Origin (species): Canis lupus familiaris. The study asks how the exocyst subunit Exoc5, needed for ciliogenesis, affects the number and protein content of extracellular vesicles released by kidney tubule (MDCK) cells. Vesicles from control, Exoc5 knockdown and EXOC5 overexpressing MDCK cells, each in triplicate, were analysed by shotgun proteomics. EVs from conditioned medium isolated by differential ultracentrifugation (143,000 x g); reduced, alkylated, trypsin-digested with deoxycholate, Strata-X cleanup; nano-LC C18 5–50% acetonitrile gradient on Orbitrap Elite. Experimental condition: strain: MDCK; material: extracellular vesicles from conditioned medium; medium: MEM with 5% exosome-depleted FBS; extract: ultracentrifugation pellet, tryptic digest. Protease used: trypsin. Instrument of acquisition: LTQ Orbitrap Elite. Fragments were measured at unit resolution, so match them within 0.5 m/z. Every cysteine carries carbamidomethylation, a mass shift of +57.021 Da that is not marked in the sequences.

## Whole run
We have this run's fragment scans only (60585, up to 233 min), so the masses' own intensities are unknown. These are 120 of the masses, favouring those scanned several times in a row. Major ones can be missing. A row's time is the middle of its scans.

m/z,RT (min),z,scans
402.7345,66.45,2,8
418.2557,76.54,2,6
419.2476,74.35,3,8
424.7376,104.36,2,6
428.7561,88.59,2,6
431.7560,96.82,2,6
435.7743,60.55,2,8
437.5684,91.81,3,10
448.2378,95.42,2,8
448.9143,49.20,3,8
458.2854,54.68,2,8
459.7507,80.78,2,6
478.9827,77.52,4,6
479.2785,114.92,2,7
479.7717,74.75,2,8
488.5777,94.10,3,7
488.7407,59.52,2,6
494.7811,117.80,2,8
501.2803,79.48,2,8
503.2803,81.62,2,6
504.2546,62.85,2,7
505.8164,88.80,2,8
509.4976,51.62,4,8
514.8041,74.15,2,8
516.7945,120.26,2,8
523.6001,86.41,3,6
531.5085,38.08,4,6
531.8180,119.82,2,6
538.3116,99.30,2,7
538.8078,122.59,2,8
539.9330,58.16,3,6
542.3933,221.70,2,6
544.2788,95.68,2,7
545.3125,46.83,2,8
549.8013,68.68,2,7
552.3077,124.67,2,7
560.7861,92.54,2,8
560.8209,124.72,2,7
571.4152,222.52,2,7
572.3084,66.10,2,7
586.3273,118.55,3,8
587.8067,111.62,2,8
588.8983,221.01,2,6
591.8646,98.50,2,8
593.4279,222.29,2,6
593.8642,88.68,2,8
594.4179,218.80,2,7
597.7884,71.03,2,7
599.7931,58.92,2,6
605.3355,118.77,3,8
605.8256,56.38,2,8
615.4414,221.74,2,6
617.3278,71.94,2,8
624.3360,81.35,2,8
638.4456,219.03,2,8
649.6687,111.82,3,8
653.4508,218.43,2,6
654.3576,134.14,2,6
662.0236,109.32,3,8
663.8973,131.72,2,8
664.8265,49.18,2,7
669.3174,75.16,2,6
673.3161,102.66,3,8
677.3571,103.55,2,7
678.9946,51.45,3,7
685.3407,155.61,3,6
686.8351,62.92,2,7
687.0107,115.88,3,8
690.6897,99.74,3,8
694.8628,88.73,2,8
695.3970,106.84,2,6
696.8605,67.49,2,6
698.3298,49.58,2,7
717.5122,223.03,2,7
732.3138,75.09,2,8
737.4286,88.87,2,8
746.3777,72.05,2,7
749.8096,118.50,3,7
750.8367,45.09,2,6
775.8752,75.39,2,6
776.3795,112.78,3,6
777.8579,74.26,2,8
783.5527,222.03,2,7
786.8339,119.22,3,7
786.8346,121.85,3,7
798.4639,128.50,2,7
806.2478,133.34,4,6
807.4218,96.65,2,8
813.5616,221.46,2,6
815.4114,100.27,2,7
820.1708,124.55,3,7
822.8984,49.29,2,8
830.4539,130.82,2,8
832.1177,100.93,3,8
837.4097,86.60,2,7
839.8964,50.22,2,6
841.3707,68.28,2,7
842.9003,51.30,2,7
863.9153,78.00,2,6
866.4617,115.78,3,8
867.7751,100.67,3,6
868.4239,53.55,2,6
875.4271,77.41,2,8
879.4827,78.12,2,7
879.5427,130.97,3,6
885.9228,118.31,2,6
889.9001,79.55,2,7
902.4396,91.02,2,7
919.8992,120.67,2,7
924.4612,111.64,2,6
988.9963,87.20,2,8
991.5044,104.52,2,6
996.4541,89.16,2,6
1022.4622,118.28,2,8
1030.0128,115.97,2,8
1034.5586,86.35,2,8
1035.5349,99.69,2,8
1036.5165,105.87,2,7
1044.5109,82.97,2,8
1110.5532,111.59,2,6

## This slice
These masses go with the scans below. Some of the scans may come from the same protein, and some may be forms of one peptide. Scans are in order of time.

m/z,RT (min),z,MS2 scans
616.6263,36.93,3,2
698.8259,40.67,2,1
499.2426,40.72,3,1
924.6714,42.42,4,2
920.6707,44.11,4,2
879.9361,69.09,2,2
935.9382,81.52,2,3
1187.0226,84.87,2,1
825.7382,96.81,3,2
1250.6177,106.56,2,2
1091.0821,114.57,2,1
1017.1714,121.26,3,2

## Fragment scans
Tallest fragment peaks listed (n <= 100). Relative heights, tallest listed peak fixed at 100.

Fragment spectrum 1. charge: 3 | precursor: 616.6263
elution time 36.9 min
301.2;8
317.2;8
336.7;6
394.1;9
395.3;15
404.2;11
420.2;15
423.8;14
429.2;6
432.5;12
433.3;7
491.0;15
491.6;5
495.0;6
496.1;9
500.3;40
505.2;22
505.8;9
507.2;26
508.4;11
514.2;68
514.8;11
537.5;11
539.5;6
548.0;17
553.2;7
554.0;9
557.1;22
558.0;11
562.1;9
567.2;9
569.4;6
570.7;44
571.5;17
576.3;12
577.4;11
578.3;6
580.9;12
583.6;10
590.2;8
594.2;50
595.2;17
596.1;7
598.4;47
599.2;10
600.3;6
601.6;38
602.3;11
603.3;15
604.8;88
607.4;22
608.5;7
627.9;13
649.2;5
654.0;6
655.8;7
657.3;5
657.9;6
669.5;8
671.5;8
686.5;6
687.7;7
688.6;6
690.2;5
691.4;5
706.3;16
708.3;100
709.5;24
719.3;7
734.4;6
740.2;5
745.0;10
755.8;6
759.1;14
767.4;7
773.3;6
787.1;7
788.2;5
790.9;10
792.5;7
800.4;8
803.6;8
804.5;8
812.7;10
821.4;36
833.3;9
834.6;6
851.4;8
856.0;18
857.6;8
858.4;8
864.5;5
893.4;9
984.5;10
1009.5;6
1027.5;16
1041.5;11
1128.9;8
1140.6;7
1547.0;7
Hits: {"HSLTHGSSGYINSSGSTR": 0.99}
Source protein: Collagen alpha-1(XVII) chain (COL17A1, Q9N281)
Fragment annotation: 317.2 (b6++) | 404.2 (b8++) | 420.2 (y4) | 423.8 (b9-H2O++) | 432.5 (b9++) | 496.1 (b15+++) | 505.2 (b10-H2O++) | 507.2 (y5) | 514.2 (b10++) | 570.7 (b11++) | 576.3 (b5) | 594.2 (y6) | 595.2 (y6 M+1) | 627.9 (b12++ or y13-H2O++) | 671.5 (b13++) | 690.2 (y7-H2O) | 708.3 (y7) | 709.5 (y7 M+1) | 734.4 (b15-H2O++) | 755.8 (y15++) | 812.7 (y16++) | 821.4 (y8) | 856.0 (y17++) | 864.5 (b9) | 984.5 (y9) | 1027.5 (b10) | 1041.5 (y10) | 1140.6 (b11)

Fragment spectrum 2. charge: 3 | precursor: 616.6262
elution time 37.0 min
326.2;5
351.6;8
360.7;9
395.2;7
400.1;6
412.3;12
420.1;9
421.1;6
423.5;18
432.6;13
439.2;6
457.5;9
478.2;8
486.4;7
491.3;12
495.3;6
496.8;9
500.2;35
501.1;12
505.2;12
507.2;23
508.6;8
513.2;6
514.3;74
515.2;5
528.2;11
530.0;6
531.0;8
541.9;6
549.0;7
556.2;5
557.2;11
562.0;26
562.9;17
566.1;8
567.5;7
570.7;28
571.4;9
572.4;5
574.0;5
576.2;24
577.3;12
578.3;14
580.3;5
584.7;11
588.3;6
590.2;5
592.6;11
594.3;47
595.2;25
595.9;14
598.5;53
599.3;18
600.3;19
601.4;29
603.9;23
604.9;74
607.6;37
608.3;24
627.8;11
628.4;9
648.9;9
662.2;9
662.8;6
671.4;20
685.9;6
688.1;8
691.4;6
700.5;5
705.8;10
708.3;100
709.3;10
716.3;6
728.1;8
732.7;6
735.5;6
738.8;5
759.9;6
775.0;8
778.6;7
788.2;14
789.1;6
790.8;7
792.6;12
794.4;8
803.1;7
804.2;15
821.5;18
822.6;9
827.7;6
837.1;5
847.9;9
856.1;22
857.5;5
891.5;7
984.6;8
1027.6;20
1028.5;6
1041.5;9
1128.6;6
The same precursor as scan 1 and at about the same time. The peaks in common include that scan's b13++, y4, y5, y6, y7, y8, y10 and y17++.
Hits: {"HSLTHGSSGYINSSGSTR": 0.99}
Source protein: Collagen alpha-1(XVII) chain (COL17A1, Q9N281)
Fragment annotation: 360.7 (b7++) | 420.1 (y4) | 432.6 (b9++) | 439.2 (b4) | 507.2 (y5) | 514.3 (b10++) | 570.7 (b11++) | 576.2 (b5) | 577.3 (b5 M+1) | 594.3 (y6) | 608.3 (y12++) | 627.8 (b12++ or y13-H2O++) | 671.4 (b13++) | 705.8 (y14++ or b14-H2O++) | 708.3 (y7) | 709.3 (y7 M+1) | 821.5 (y8) | 822.6 (y8 M+1) | 856.1 (y17++) | 1027.6 (b10) | 1028.5 (b10 M+1) | 1041.5 (y10) | 1128.6 (y11)

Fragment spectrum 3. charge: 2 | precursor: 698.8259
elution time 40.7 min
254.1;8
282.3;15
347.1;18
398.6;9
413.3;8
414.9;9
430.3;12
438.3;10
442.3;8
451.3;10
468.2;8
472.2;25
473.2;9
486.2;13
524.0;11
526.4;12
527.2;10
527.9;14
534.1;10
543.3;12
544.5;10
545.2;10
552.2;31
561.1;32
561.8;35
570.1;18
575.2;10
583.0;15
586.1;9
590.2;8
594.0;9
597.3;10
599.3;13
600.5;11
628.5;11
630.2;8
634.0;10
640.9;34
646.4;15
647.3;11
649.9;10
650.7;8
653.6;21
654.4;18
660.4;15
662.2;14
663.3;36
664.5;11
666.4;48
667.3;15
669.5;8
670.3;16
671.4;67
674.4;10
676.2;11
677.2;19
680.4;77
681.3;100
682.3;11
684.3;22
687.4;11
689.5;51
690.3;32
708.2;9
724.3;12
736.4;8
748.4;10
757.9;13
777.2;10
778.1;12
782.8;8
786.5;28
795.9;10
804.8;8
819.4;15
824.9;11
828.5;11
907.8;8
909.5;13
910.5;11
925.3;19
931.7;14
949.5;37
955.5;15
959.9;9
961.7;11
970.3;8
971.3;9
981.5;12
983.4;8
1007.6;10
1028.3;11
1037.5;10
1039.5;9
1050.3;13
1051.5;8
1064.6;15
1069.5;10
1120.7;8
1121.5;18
Hits: {"CDATYDKAPVEK": 0.99}
Source protein: Protein tyrosine phosphatase 4A2 (PTP4A2, A0A8C0NS34)
Fragment annotation: 347.1 (b3) | 472.2 (y4) | 473.2 (y4 M+1) | 543.3 (y5) | 671.4 (y6) | 689.5 (prec-H2O++) | 708.2 (b6-H2O) | 786.5 (y7) | 925.3 (b8) | 949.5 (y8) | 1121.5 (b10 or y10)

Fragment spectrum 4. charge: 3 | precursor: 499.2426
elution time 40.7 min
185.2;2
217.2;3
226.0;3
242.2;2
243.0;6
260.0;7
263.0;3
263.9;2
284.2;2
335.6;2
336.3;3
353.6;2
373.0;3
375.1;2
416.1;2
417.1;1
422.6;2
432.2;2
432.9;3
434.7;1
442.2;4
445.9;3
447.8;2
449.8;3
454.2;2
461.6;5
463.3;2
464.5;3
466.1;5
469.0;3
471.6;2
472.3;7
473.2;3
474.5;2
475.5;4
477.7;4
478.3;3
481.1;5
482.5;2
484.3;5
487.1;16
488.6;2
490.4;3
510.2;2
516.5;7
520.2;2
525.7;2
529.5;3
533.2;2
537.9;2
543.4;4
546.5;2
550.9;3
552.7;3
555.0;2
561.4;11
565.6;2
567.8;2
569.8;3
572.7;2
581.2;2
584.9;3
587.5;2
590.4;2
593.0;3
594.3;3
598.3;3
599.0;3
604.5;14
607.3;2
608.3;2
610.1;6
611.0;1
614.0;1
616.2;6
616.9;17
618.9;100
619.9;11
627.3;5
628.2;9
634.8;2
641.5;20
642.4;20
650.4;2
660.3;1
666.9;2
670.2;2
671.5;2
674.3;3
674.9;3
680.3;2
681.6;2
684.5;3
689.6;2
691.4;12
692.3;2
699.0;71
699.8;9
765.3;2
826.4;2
Hits: {"VCDATYDKAPVEK": 0.99}
Source protein: Protein tyrosine phosphatase 4A2 (PTP4A2, A0A8C0NS34)
Fragment annotation: 472.3 (y4) | 543.4 (y5) | 561.4 (b10++ or y10++) | 618.9 (y11++) | 699.0 (y12++)

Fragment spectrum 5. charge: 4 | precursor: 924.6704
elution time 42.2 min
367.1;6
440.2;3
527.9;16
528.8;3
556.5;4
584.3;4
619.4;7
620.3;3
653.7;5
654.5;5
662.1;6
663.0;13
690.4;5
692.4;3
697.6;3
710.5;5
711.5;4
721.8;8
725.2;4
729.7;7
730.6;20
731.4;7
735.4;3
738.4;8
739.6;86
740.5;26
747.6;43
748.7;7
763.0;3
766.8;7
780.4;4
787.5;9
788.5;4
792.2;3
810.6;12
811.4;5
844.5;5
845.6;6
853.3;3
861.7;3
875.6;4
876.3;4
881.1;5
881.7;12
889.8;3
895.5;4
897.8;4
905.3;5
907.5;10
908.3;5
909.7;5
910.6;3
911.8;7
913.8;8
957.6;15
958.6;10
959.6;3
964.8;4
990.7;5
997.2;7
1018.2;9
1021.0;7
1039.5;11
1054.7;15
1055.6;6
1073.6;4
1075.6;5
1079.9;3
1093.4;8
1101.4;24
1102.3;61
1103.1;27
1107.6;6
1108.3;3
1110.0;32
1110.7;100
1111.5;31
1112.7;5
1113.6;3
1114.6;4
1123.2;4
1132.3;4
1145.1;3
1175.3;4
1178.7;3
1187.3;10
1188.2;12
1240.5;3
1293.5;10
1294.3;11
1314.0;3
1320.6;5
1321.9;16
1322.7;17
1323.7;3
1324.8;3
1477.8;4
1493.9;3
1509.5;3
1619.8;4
Hits: unknown

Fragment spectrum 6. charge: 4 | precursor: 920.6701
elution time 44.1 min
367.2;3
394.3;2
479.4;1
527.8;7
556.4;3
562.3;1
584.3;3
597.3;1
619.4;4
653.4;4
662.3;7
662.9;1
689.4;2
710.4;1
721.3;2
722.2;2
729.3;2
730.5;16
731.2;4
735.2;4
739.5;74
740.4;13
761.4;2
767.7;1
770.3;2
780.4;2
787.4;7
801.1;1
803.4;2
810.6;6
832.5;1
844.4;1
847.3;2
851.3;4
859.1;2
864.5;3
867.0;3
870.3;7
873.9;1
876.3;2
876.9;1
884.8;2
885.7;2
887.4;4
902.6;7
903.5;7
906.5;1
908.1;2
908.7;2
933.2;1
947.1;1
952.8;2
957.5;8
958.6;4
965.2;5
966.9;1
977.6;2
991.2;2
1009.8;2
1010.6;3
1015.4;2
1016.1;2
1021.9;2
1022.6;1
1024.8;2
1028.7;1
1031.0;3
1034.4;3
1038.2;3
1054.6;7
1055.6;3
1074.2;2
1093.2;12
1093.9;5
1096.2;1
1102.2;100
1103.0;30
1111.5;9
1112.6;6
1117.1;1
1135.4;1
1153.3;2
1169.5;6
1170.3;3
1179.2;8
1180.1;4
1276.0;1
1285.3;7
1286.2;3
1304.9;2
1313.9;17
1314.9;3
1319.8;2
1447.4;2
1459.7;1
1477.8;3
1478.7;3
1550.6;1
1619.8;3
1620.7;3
Hits: {"VGDRGPAGPP(+15.99)GGP(+15.99)GDKGDPGEDGQPGPDGPP(+15.99)GPAGTTGQR": 0.65, "other": 0.35}
Source protein: Collagen type V alpha 2 chain (COL5A2, A0A8C0N620), if the peptide is right
Fragment annotation: 394.3 (y8++) | 527.8 (y11++) | 556.4 (y12++) | 619.4 (y6) | 653.4 (b7) | 730.5 (y16-H2O++) | 739.5 (y16++) | 787.4 (y8) | 810.6 (b18++) | 887.4 (b20++) | 903.5 (b10-NH3) | 957.5 (y10) | 958.6 (y10 M+1) | 977.6 (b11) | 1031.0 (y22++) | 1034.4 (b12) | 1038.2 (b23++) | 1054.6 (y11) | 1055.6 (y11 M+1) | 1093.2 (b24-H2O++) | 1102.2 (b24++) | 1111.5 (y12) | 1112.6 (y12 M+1) | 1179.2 (b26++) | 1285.3 (b28++) | 1313.9 (b29++) | 1477.8 (y16) | 1478.7 (y16 M+1) | 1619.8 (b18) | 1620.7 (b18 M+1)

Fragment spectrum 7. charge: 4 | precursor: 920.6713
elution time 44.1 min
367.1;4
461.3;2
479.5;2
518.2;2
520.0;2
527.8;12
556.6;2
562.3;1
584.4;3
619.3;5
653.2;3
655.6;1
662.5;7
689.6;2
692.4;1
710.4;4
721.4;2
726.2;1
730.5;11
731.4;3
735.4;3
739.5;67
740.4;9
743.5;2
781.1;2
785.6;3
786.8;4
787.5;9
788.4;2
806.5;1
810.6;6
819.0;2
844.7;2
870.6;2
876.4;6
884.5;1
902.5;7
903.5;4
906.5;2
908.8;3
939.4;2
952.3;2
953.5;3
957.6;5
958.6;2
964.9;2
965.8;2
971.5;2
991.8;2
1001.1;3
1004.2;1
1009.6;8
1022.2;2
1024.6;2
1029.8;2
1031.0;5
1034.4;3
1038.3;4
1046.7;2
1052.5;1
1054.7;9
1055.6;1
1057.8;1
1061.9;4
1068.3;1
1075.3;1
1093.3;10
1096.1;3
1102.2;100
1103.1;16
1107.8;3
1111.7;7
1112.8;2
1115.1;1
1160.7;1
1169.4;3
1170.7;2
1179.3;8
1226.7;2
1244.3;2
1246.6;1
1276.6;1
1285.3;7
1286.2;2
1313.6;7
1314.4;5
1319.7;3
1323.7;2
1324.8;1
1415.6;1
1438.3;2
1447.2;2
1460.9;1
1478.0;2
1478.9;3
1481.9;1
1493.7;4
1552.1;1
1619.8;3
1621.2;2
Hits: {"VGDRGPAGPP(+15.99)GGP(+15.99)GDKGDPGEDGQPGPDGPP(+15.99)GPAGTTGQR": 0.60, "VGDRGPAGP(+15.99)PGGP(+15.99)GDKGDPGEDGQPGPDGPP(+15.99)GPAGTTGQR": 0.05, "other": 0.35}
Too few site-determining ions to place the modification firmly.
Source protein: Collagen type V alpha 2 chain (COL5A2, A0A8C0N620), if the peptide is right
Fragment annotation, assuming the first: 527.8 (y11++) | 619.3 (y6) | 710.4 (b8) | 730.5 (y16-H2O++) | 739.5 (y16++) | 787.5 (y8) | 788.4 (y8 M+1) | 844.7 (y9) | 957.6 (y10) | 958.6 (y10 M+1) | 1009.6 (b22++) | 1038.3 (b23++) | 1054.7 (y11) | 1055.6 (y11 M+1) | 1093.3 (b24-H2O++) | 1102.2 (b24++) | 1111.7 (y12) | 1112.8 (y12 M+1) | 1179.3 (b26++) | 1226.7 (y13) | 1285.3 (b28++) | 1313.6 (b29++) | 1319.7 (b15) | 1447.2 (b32++) | 1619.8 (b18)

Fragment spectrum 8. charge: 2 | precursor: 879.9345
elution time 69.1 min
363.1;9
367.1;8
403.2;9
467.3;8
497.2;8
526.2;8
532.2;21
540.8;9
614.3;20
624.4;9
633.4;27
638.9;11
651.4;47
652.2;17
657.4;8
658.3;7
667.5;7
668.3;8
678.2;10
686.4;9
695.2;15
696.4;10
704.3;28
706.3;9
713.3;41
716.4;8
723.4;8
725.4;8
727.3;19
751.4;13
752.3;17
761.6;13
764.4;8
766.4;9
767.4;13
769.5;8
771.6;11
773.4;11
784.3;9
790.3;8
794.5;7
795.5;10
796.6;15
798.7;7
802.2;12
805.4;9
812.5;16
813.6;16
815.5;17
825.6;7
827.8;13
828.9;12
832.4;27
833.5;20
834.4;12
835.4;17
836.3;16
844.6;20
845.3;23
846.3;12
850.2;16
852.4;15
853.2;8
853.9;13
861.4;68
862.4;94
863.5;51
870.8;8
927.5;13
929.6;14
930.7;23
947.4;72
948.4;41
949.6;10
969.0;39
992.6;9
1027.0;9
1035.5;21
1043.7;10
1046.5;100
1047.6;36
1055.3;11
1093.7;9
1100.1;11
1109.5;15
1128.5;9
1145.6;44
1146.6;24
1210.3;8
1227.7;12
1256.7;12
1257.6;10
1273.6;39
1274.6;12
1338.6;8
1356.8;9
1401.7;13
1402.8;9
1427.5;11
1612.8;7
Hits: {"AGASAQQVVDQATEAGQK": 0.99}
Source protein: Adiposis regulatory factor (ADIRF, A0A8C0R9M3)
Fragment annotation: 403.2 (y4) | 532.2 (y5) | 614.3 (b7) | 633.4 (y6) | 704.3 (y7) | 713.3 (b8) | 794.5 (b9-H2O) | 812.5 (b9) | 832.4 (y8) | 844.6 (y17++) | 870.8 (prec-H2O++) | 927.5 (b10) | 947.4 (y9) | 948.4 (y9 M+1) | 1046.5 (y10) | 1047.6 (y10 M+1) | 1109.5 (b12-NH3) | 1128.5 (y11-NH3) | 1145.6 (y11) | 1146.6 (y11 M+1) | 1227.7 (b13) | 1273.6 (y12) | 1274.6 (y12 M+1) | 1338.6 (b14-H2O) | 1356.8 (b14) | 1401.7 (y13) | 1402.8 (y13 M+1) | 1427.5 (b15)

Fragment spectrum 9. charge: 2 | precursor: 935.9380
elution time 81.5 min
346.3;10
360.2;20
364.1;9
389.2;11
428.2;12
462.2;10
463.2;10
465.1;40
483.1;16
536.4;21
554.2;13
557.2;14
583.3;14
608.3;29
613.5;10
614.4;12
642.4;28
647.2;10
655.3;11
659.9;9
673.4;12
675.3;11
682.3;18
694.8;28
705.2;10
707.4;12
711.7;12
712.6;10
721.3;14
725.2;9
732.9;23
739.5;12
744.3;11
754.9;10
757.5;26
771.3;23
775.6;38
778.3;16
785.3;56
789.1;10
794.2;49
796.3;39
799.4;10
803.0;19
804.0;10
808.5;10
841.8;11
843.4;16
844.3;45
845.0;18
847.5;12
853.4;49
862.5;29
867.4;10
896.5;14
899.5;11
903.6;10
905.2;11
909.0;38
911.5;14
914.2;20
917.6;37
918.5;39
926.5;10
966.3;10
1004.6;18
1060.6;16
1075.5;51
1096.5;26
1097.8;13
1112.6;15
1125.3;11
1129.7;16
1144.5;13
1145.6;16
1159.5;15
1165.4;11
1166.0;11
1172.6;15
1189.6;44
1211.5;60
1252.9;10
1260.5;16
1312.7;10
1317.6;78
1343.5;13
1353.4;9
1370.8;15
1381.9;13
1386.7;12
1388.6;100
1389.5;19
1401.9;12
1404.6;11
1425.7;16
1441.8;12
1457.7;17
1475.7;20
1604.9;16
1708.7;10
Hits: {"STQETIDKTANQASETF": 0.99}
Source protein: Adiposis regulatory factor (ADIRF, A0A8C0R9M3)
Fragment annotation: 428.2 (b4-H2O) | 465.1 (y4-H2O) | 483.1 (y4) | 554.2 (y5) | 642.4 (b6-H2O) | 682.3 (y6) | 796.3 (y7) | 853.4 (b16++) | 867.4 (y8) | 1004.6 (b9) | 1075.5 (b10) | 1096.5 (y10) | 1172.6 (b11-NH3) | 1189.6 (b11) | 1211.5 (y11) | 1317.6 (b12) | 1388.6 (b13) | 1389.5 (b13 M+1) | 1425.7 (y13) | 1457.7 (b14-H2O) | 1475.7 (b14) | 1604.9 (b15)

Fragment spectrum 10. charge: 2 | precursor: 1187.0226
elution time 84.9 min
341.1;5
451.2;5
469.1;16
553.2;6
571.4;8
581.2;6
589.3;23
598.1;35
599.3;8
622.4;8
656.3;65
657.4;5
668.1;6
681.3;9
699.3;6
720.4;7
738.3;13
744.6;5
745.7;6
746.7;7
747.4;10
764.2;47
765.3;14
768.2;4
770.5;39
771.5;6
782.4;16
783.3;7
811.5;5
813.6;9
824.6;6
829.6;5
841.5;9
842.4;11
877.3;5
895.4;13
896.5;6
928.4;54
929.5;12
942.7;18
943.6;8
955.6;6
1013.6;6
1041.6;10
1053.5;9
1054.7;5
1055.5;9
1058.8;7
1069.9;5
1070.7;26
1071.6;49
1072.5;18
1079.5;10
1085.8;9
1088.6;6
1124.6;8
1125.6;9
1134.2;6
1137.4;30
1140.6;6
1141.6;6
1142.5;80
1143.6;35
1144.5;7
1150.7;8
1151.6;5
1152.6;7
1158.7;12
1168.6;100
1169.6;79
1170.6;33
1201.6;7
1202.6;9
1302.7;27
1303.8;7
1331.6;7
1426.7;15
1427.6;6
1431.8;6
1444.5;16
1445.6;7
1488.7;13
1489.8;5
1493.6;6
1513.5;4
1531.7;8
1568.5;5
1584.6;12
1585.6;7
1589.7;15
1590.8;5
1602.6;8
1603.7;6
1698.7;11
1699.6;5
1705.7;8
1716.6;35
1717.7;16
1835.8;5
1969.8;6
Hits: {"VYCNMDTGETCISANPSSIPR isolated at M+1": 0.98}
Source protein: Collagen type V alpha 2 chain (COL5A2, A0A8C0N620)
Fragment annotation: 656.3 (y6) | 657.4 (y6 M+1) | 668.1 (b5) | 770.5 (y7) | 771.5 (y7 M+1) | 841.5 (y8) | 928.4 (y9) | 929.5 (y9 M+1) | 1041.6 (y10) | 1053.5 (b9-NH3) | 1054.7 (b9-NH3 M+1) | 1055.5 (y19++) | 1137.4 (y20++) | 1201.6 (y11) | 1302.7 (y12) | 1303.8 (y12 M+1) | 1331.6 (b11) | 1426.7 (b12-H2O) | 1431.8 (y13) | 1444.5 (b12) | 1445.6 (b12 M+1) | 1488.7 (y14) | 1489.8 (y14 M+1) | 1513.5 (b13-H2O) | 1531.7 (b13) | 1584.6 (b14-H2O) | 1589.7 (y15) | 1590.8 (y15 M+1) | 1602.6 (b14) | 1603.7 (b14 M+1) | 1698.7 (b15-H2O) | 1716.6 (b15) | 1717.7 (b15 M+1) | 1835.8 (y17) | 1969.8 (b18-H2O)

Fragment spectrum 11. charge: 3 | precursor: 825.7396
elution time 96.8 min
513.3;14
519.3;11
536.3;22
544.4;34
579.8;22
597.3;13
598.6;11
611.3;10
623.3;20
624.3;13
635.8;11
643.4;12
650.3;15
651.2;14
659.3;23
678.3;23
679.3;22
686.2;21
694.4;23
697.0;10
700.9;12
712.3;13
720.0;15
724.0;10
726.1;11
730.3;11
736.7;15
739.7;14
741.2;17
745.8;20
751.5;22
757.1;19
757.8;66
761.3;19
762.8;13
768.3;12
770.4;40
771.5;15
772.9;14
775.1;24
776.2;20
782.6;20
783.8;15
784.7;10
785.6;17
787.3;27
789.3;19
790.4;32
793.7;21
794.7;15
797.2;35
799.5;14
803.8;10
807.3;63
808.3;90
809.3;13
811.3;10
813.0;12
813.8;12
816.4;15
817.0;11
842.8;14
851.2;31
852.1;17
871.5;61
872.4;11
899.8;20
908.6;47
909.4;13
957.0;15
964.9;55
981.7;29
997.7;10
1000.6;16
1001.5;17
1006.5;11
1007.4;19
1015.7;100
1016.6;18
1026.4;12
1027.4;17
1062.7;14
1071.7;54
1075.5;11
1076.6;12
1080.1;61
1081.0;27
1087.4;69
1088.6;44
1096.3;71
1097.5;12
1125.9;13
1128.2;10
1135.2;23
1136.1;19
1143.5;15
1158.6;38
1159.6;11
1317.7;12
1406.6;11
Relative to scan 9, the neutral mass is about 604.34 Da heavier. Shared peaks include that scan's b10 and b12. Shifted by that mass: scan 9's y4 to 1087.4 (y10 here), y5 to 1158.6 (y11 here).
Hits: {"STQETIDKTANQASETFSGFGKK": 0.99}
Source protein: Adiposis regulatory factor (ADIRF, A0A8C0R9M3)
Fragment annotation: 536.3 (y5) | 544.4 (y10++) | 579.8 (y11++) | 623.3 (y6) | 659.3 (b12++) | 700.9 (y13++) | 770.4 (y7) | 771.5 (y7 M+1) | 851.2 (y16++) | 871.5 (y8) | 872.4 (y8 M+1) | 908.6 (y17++) | 964.9 (y18++) | 1000.6 (y9) | 1015.7 (y19++) | 1075.5 (b10) | 1080.1 (y20++) | 1087.4 (y10) | 1158.6 (y11) | 1159.6 (y11 M+1) | 1317.7 (b12)

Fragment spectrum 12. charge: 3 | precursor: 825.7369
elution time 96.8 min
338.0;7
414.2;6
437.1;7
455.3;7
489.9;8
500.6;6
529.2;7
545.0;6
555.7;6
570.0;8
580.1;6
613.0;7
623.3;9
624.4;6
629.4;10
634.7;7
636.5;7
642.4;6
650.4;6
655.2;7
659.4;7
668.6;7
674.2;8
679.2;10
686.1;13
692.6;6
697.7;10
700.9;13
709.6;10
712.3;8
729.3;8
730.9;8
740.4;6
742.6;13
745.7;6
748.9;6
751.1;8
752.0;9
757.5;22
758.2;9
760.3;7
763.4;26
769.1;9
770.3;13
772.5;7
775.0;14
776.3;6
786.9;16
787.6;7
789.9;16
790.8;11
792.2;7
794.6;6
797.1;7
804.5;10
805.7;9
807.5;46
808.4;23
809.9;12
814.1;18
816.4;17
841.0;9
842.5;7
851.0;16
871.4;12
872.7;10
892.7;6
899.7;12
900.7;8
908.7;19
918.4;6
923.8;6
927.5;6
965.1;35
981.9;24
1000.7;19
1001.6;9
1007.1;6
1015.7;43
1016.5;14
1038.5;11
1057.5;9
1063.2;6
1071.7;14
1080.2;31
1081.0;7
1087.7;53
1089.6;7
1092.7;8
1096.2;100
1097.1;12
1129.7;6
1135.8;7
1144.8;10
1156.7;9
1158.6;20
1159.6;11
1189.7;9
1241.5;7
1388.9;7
The same precursor as scan 11 and at about the same time. The peaks in common include that scan's y11, y11++, y13++, y16++, y17++, y18++, y19++ and y20++.
Hits: {"STQETIDKTANQASETFSGFGKK": 0.99}
Source protein: Adiposis regulatory factor (ADIRF, A0A8C0R9M3)
Fragment annotation: 580.1 (y11++) | 623.3 (y6) | 642.4 (b6-H2O) | 659.4 (b12++) | 686.1 (b13-H2O++) | 700.9 (y13++) | 763.4 (y21+++) | 770.3 (y7) | 786.9 (y15++) | 851.0 (y16++) | 871.4 (y8) | 908.7 (y17++) | 965.1 (y18++) | 1000.7 (y9) | 1001.6 (y9 M+1) | 1015.7 (y19++) | 1057.5 (b10-H2O) | 1080.2 (y20++) | 1087.7 (y10) | 1158.6 (y11) | 1159.6 (y11 M+1) | 1189.7 (b11) | 1388.9 (b13)

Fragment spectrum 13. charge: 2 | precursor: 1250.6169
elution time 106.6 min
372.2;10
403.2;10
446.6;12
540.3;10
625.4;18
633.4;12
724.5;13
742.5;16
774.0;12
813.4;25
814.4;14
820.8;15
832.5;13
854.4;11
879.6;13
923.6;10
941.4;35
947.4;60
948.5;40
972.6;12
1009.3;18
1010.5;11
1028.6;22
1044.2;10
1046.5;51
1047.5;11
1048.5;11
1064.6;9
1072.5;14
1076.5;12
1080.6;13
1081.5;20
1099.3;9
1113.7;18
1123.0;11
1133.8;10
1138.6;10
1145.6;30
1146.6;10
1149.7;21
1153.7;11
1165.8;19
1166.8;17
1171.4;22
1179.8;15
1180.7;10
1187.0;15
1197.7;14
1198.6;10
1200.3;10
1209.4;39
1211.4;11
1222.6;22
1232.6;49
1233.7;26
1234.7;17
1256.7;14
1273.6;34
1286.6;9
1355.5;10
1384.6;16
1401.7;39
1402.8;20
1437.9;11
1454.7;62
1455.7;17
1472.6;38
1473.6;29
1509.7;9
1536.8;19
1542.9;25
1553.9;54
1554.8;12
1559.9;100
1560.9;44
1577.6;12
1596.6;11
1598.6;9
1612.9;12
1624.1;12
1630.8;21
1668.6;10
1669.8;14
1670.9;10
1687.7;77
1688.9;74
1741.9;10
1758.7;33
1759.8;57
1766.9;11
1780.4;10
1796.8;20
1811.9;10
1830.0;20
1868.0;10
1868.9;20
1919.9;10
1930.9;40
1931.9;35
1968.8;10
Against scan 8, the neutral mass is about 741.36 Da heavier. The peaks in common include that scan's y4, y6, y8, y9, y10, y11, y12 and y13. Moved by the same mass: scan 8's b8 to 1454.7 (b16 here), b9 to 1553.9 (b17 here), b13 to 1968.8 (b21 here).
Hits: {"AAQEAVTAAGASAQQVVDQATEAGQK": 0.99}
Source protein: Adiposis regulatory factor (ADIRF, A0A8C0R9M3)
Fragment annotation: 372.2 (a4) | 403.2 (y4) | 633.4 (y6) | 742.5 (b8) | 813.4 (b9) | 832.5 (y8) | 941.4 (b11) | 947.4 (y9) | 948.5 (y9 M+1) | 1046.5 (y10) | 1047.5 (y10 M+1) | 1081.5 (b13-H2O) | 1145.6 (y11) | 1146.6 (y11 M+1) | 1179.8 (y24++) | 1273.6 (y12) | 1384.6 (y13-NH3) | 1401.7 (y13) | 1402.8 (y13 M+1) | 1454.7 (b16) | 1455.7 (b16 M+1) | 1472.6 (y14) | 1473.6 (y14 M+1) | 1536.8 (b17-NH3) | 1553.9 (b17) | 1554.8 (b17 M+1) | 1559.9 (y15) | 1560.9 (y15 M+1) | 1630.8 (y16) | 1669.8 (y17-H2O) | 1670.9 (y17-H2O M+1) | 1687.7 (y17) | 1688.9 (y17 M+1) | 1758.7 (y18) | 1796.8 (b19) | 1811.9 (y19-H2O) | 1830.0 (y19) | 1868.0 (b20) | 1930.9 (y20) | 1931.9 (y20 M+1) | 1968.8 (b21)

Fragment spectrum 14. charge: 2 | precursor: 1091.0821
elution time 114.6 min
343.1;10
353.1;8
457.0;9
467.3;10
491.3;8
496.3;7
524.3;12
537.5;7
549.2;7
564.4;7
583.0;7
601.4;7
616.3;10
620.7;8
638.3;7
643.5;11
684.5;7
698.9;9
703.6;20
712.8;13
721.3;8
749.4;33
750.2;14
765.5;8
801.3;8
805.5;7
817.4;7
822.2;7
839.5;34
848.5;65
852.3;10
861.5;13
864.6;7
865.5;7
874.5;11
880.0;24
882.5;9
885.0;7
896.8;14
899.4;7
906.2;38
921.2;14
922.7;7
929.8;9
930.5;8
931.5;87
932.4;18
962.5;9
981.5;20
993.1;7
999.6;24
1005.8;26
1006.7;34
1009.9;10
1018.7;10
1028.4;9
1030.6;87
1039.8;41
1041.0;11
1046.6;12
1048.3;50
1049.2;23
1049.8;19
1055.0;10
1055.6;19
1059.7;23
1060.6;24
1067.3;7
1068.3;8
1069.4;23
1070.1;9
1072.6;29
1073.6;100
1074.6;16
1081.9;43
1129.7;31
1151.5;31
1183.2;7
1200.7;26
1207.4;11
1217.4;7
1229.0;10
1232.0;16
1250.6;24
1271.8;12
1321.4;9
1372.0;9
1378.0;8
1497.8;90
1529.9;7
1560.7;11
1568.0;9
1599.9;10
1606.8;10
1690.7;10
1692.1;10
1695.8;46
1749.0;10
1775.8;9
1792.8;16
Hits: {"GSILDPTPEAAVVGGNVLTSQR": 0.99}
Source protein: 5-oxoprolinase, ATP-hydrolysing (OPLAH, A0A8P0TL74)
Fragment annotation: 491.3 (y4) | 684.5 (b7) | 749.4 (y15++) | 817.4 (y7) | 839.5 (y17-H2O++) | 848.5 (y17++) | 874.5 (y8) | 882.5 (a9) | 906.2 (y18++) | 931.5 (y9) | 932.4 (y9 M+1) | 962.5 (y19++) | 981.5 (b10) | 1030.6 (y10) | 1081.9 (prec-H2O++) | 1129.7 (y11) | 1151.5 (b12) | 1200.7 (y12) | 1250.6 (b13) | 1271.8 (y13) | 1497.8 (y15) | 1695.8 (y17)

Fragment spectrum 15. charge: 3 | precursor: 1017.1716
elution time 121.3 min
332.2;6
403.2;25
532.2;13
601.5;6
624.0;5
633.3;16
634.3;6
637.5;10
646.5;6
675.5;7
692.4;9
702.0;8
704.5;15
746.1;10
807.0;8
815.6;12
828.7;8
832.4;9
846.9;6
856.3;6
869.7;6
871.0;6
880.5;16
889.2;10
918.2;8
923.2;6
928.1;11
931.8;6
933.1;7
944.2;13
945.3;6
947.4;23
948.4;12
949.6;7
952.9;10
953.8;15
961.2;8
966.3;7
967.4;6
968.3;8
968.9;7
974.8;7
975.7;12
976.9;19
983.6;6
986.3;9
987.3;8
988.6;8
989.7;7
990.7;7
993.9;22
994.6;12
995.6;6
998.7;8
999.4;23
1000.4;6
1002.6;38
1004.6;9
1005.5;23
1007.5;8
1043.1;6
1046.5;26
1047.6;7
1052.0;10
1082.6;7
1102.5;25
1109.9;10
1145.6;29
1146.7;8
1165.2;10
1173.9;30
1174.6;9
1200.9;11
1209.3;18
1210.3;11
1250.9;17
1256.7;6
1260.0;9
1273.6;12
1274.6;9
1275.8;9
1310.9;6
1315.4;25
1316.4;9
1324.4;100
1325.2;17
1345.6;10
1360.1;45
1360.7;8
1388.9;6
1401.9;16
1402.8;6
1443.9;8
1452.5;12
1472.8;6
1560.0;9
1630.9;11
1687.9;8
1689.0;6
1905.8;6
Against scan 13, the neutral mass is about 549.27 Da heavier. The peaks in common include that scan's y6, y8, y9, y10, y11, y12, y16 and y17.
Hits: {"QHVQGAAQEAVTAAGASAQQVVDQATEAGQK": 0.99}
Source protein: Adiposis regulatory factor (ADIRF, A0A8C0R9M3)
Fragment annotation: 332.2 (y3) | 403.2 (y4) | 532.2 (y5) | 633.3 (y6) | 634.3 (y6 M+1) | 637.5 (y12++ or b13-H2O++) | 646.5 (b13++) | 692.4 (b7) | 704.5 (y7) | 746.1 (b16++) | 807.0 (y16-H2O++) | 832.4 (y8) | 871.0 (y18-H2O++) | 889.2 (b19++) | 947.4 (y9) | 948.4 (y9 M+1) | 952.9 (b20++) | 966.3 (y20++) | 1002.6 (b21++) | 1046.5 (y10) | 1047.6 (y10 M+1) | 1052.0 (b22++) | 1102.5 (b11-NH3) | 1109.9 (b23++) | 1145.6 (y11) | 1146.7 (y11 M+1) | 1173.9 (b24++) | 1209.3 (b25++) | 1250.9 (y26++ or b26-H2O++) | 1260.0 (b26++) | 1273.6 (y12) | 1315.4 (b27-H2O++) | 1324.4 (b27++) | 1345.6 (b14-NH3) | 1360.1 (b28++) | 1452.5 (b30++ or y30-H2O++) | 1630.9 (y16) | 1687.9 (y17) | 1689.0 (y17 M+1)

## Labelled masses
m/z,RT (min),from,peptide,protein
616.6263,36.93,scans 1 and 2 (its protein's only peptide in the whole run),HSLTHGSSGYINSSGSTR,COL17A1 (rests on one peptide)
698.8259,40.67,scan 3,CDATYDKAPVEK,PTP4A2
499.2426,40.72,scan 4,VCDATYDKAPVEK,PTP4A2
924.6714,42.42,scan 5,not assigned,-
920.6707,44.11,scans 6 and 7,VGDRGPAGPP(+15.99)GGP(+15.99)GDKGDPGEDGQPGPDGPP(+15.99)GPAGTTGQR (uncertain),"COL5A2, if the peptide is right"
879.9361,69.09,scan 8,AGASAQQVVDQATEAGQK,ADIRF
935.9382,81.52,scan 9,STQETIDKTANQASETF,ADIRF
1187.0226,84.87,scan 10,VYCNMDTGETCISANPSSIPR isolated at M+1,COL5A2
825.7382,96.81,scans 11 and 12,STQETIDKTANQASETFSGFGKK,ADIRF
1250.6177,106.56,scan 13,AAQEAVTAAGASAQQVVDQATEAGQK,ADIRF
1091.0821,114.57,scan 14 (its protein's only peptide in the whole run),GSILDPTPEAAVVGGNVLTSQR,OPLAH (rests on one peptide)
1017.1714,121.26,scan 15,QHVQGAAQEAVTAAGASAQQVVDQATEAGQK,ADIRF

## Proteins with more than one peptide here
- Scans 3 and 4: 2 peptides of Protein tyrosine phosphatase 4A2 (PTP4A2, A0A8C0NS34). These scans cover residues 45-57 of its 167 residues.
- Scans 8, 9, 11, 12, 13 and 15: 5 peptides of Adiposis regulatory factor (ADIRF, A0A8C0R9M3). These scans cover residues 11-41 and 49-71 of its 76 residues.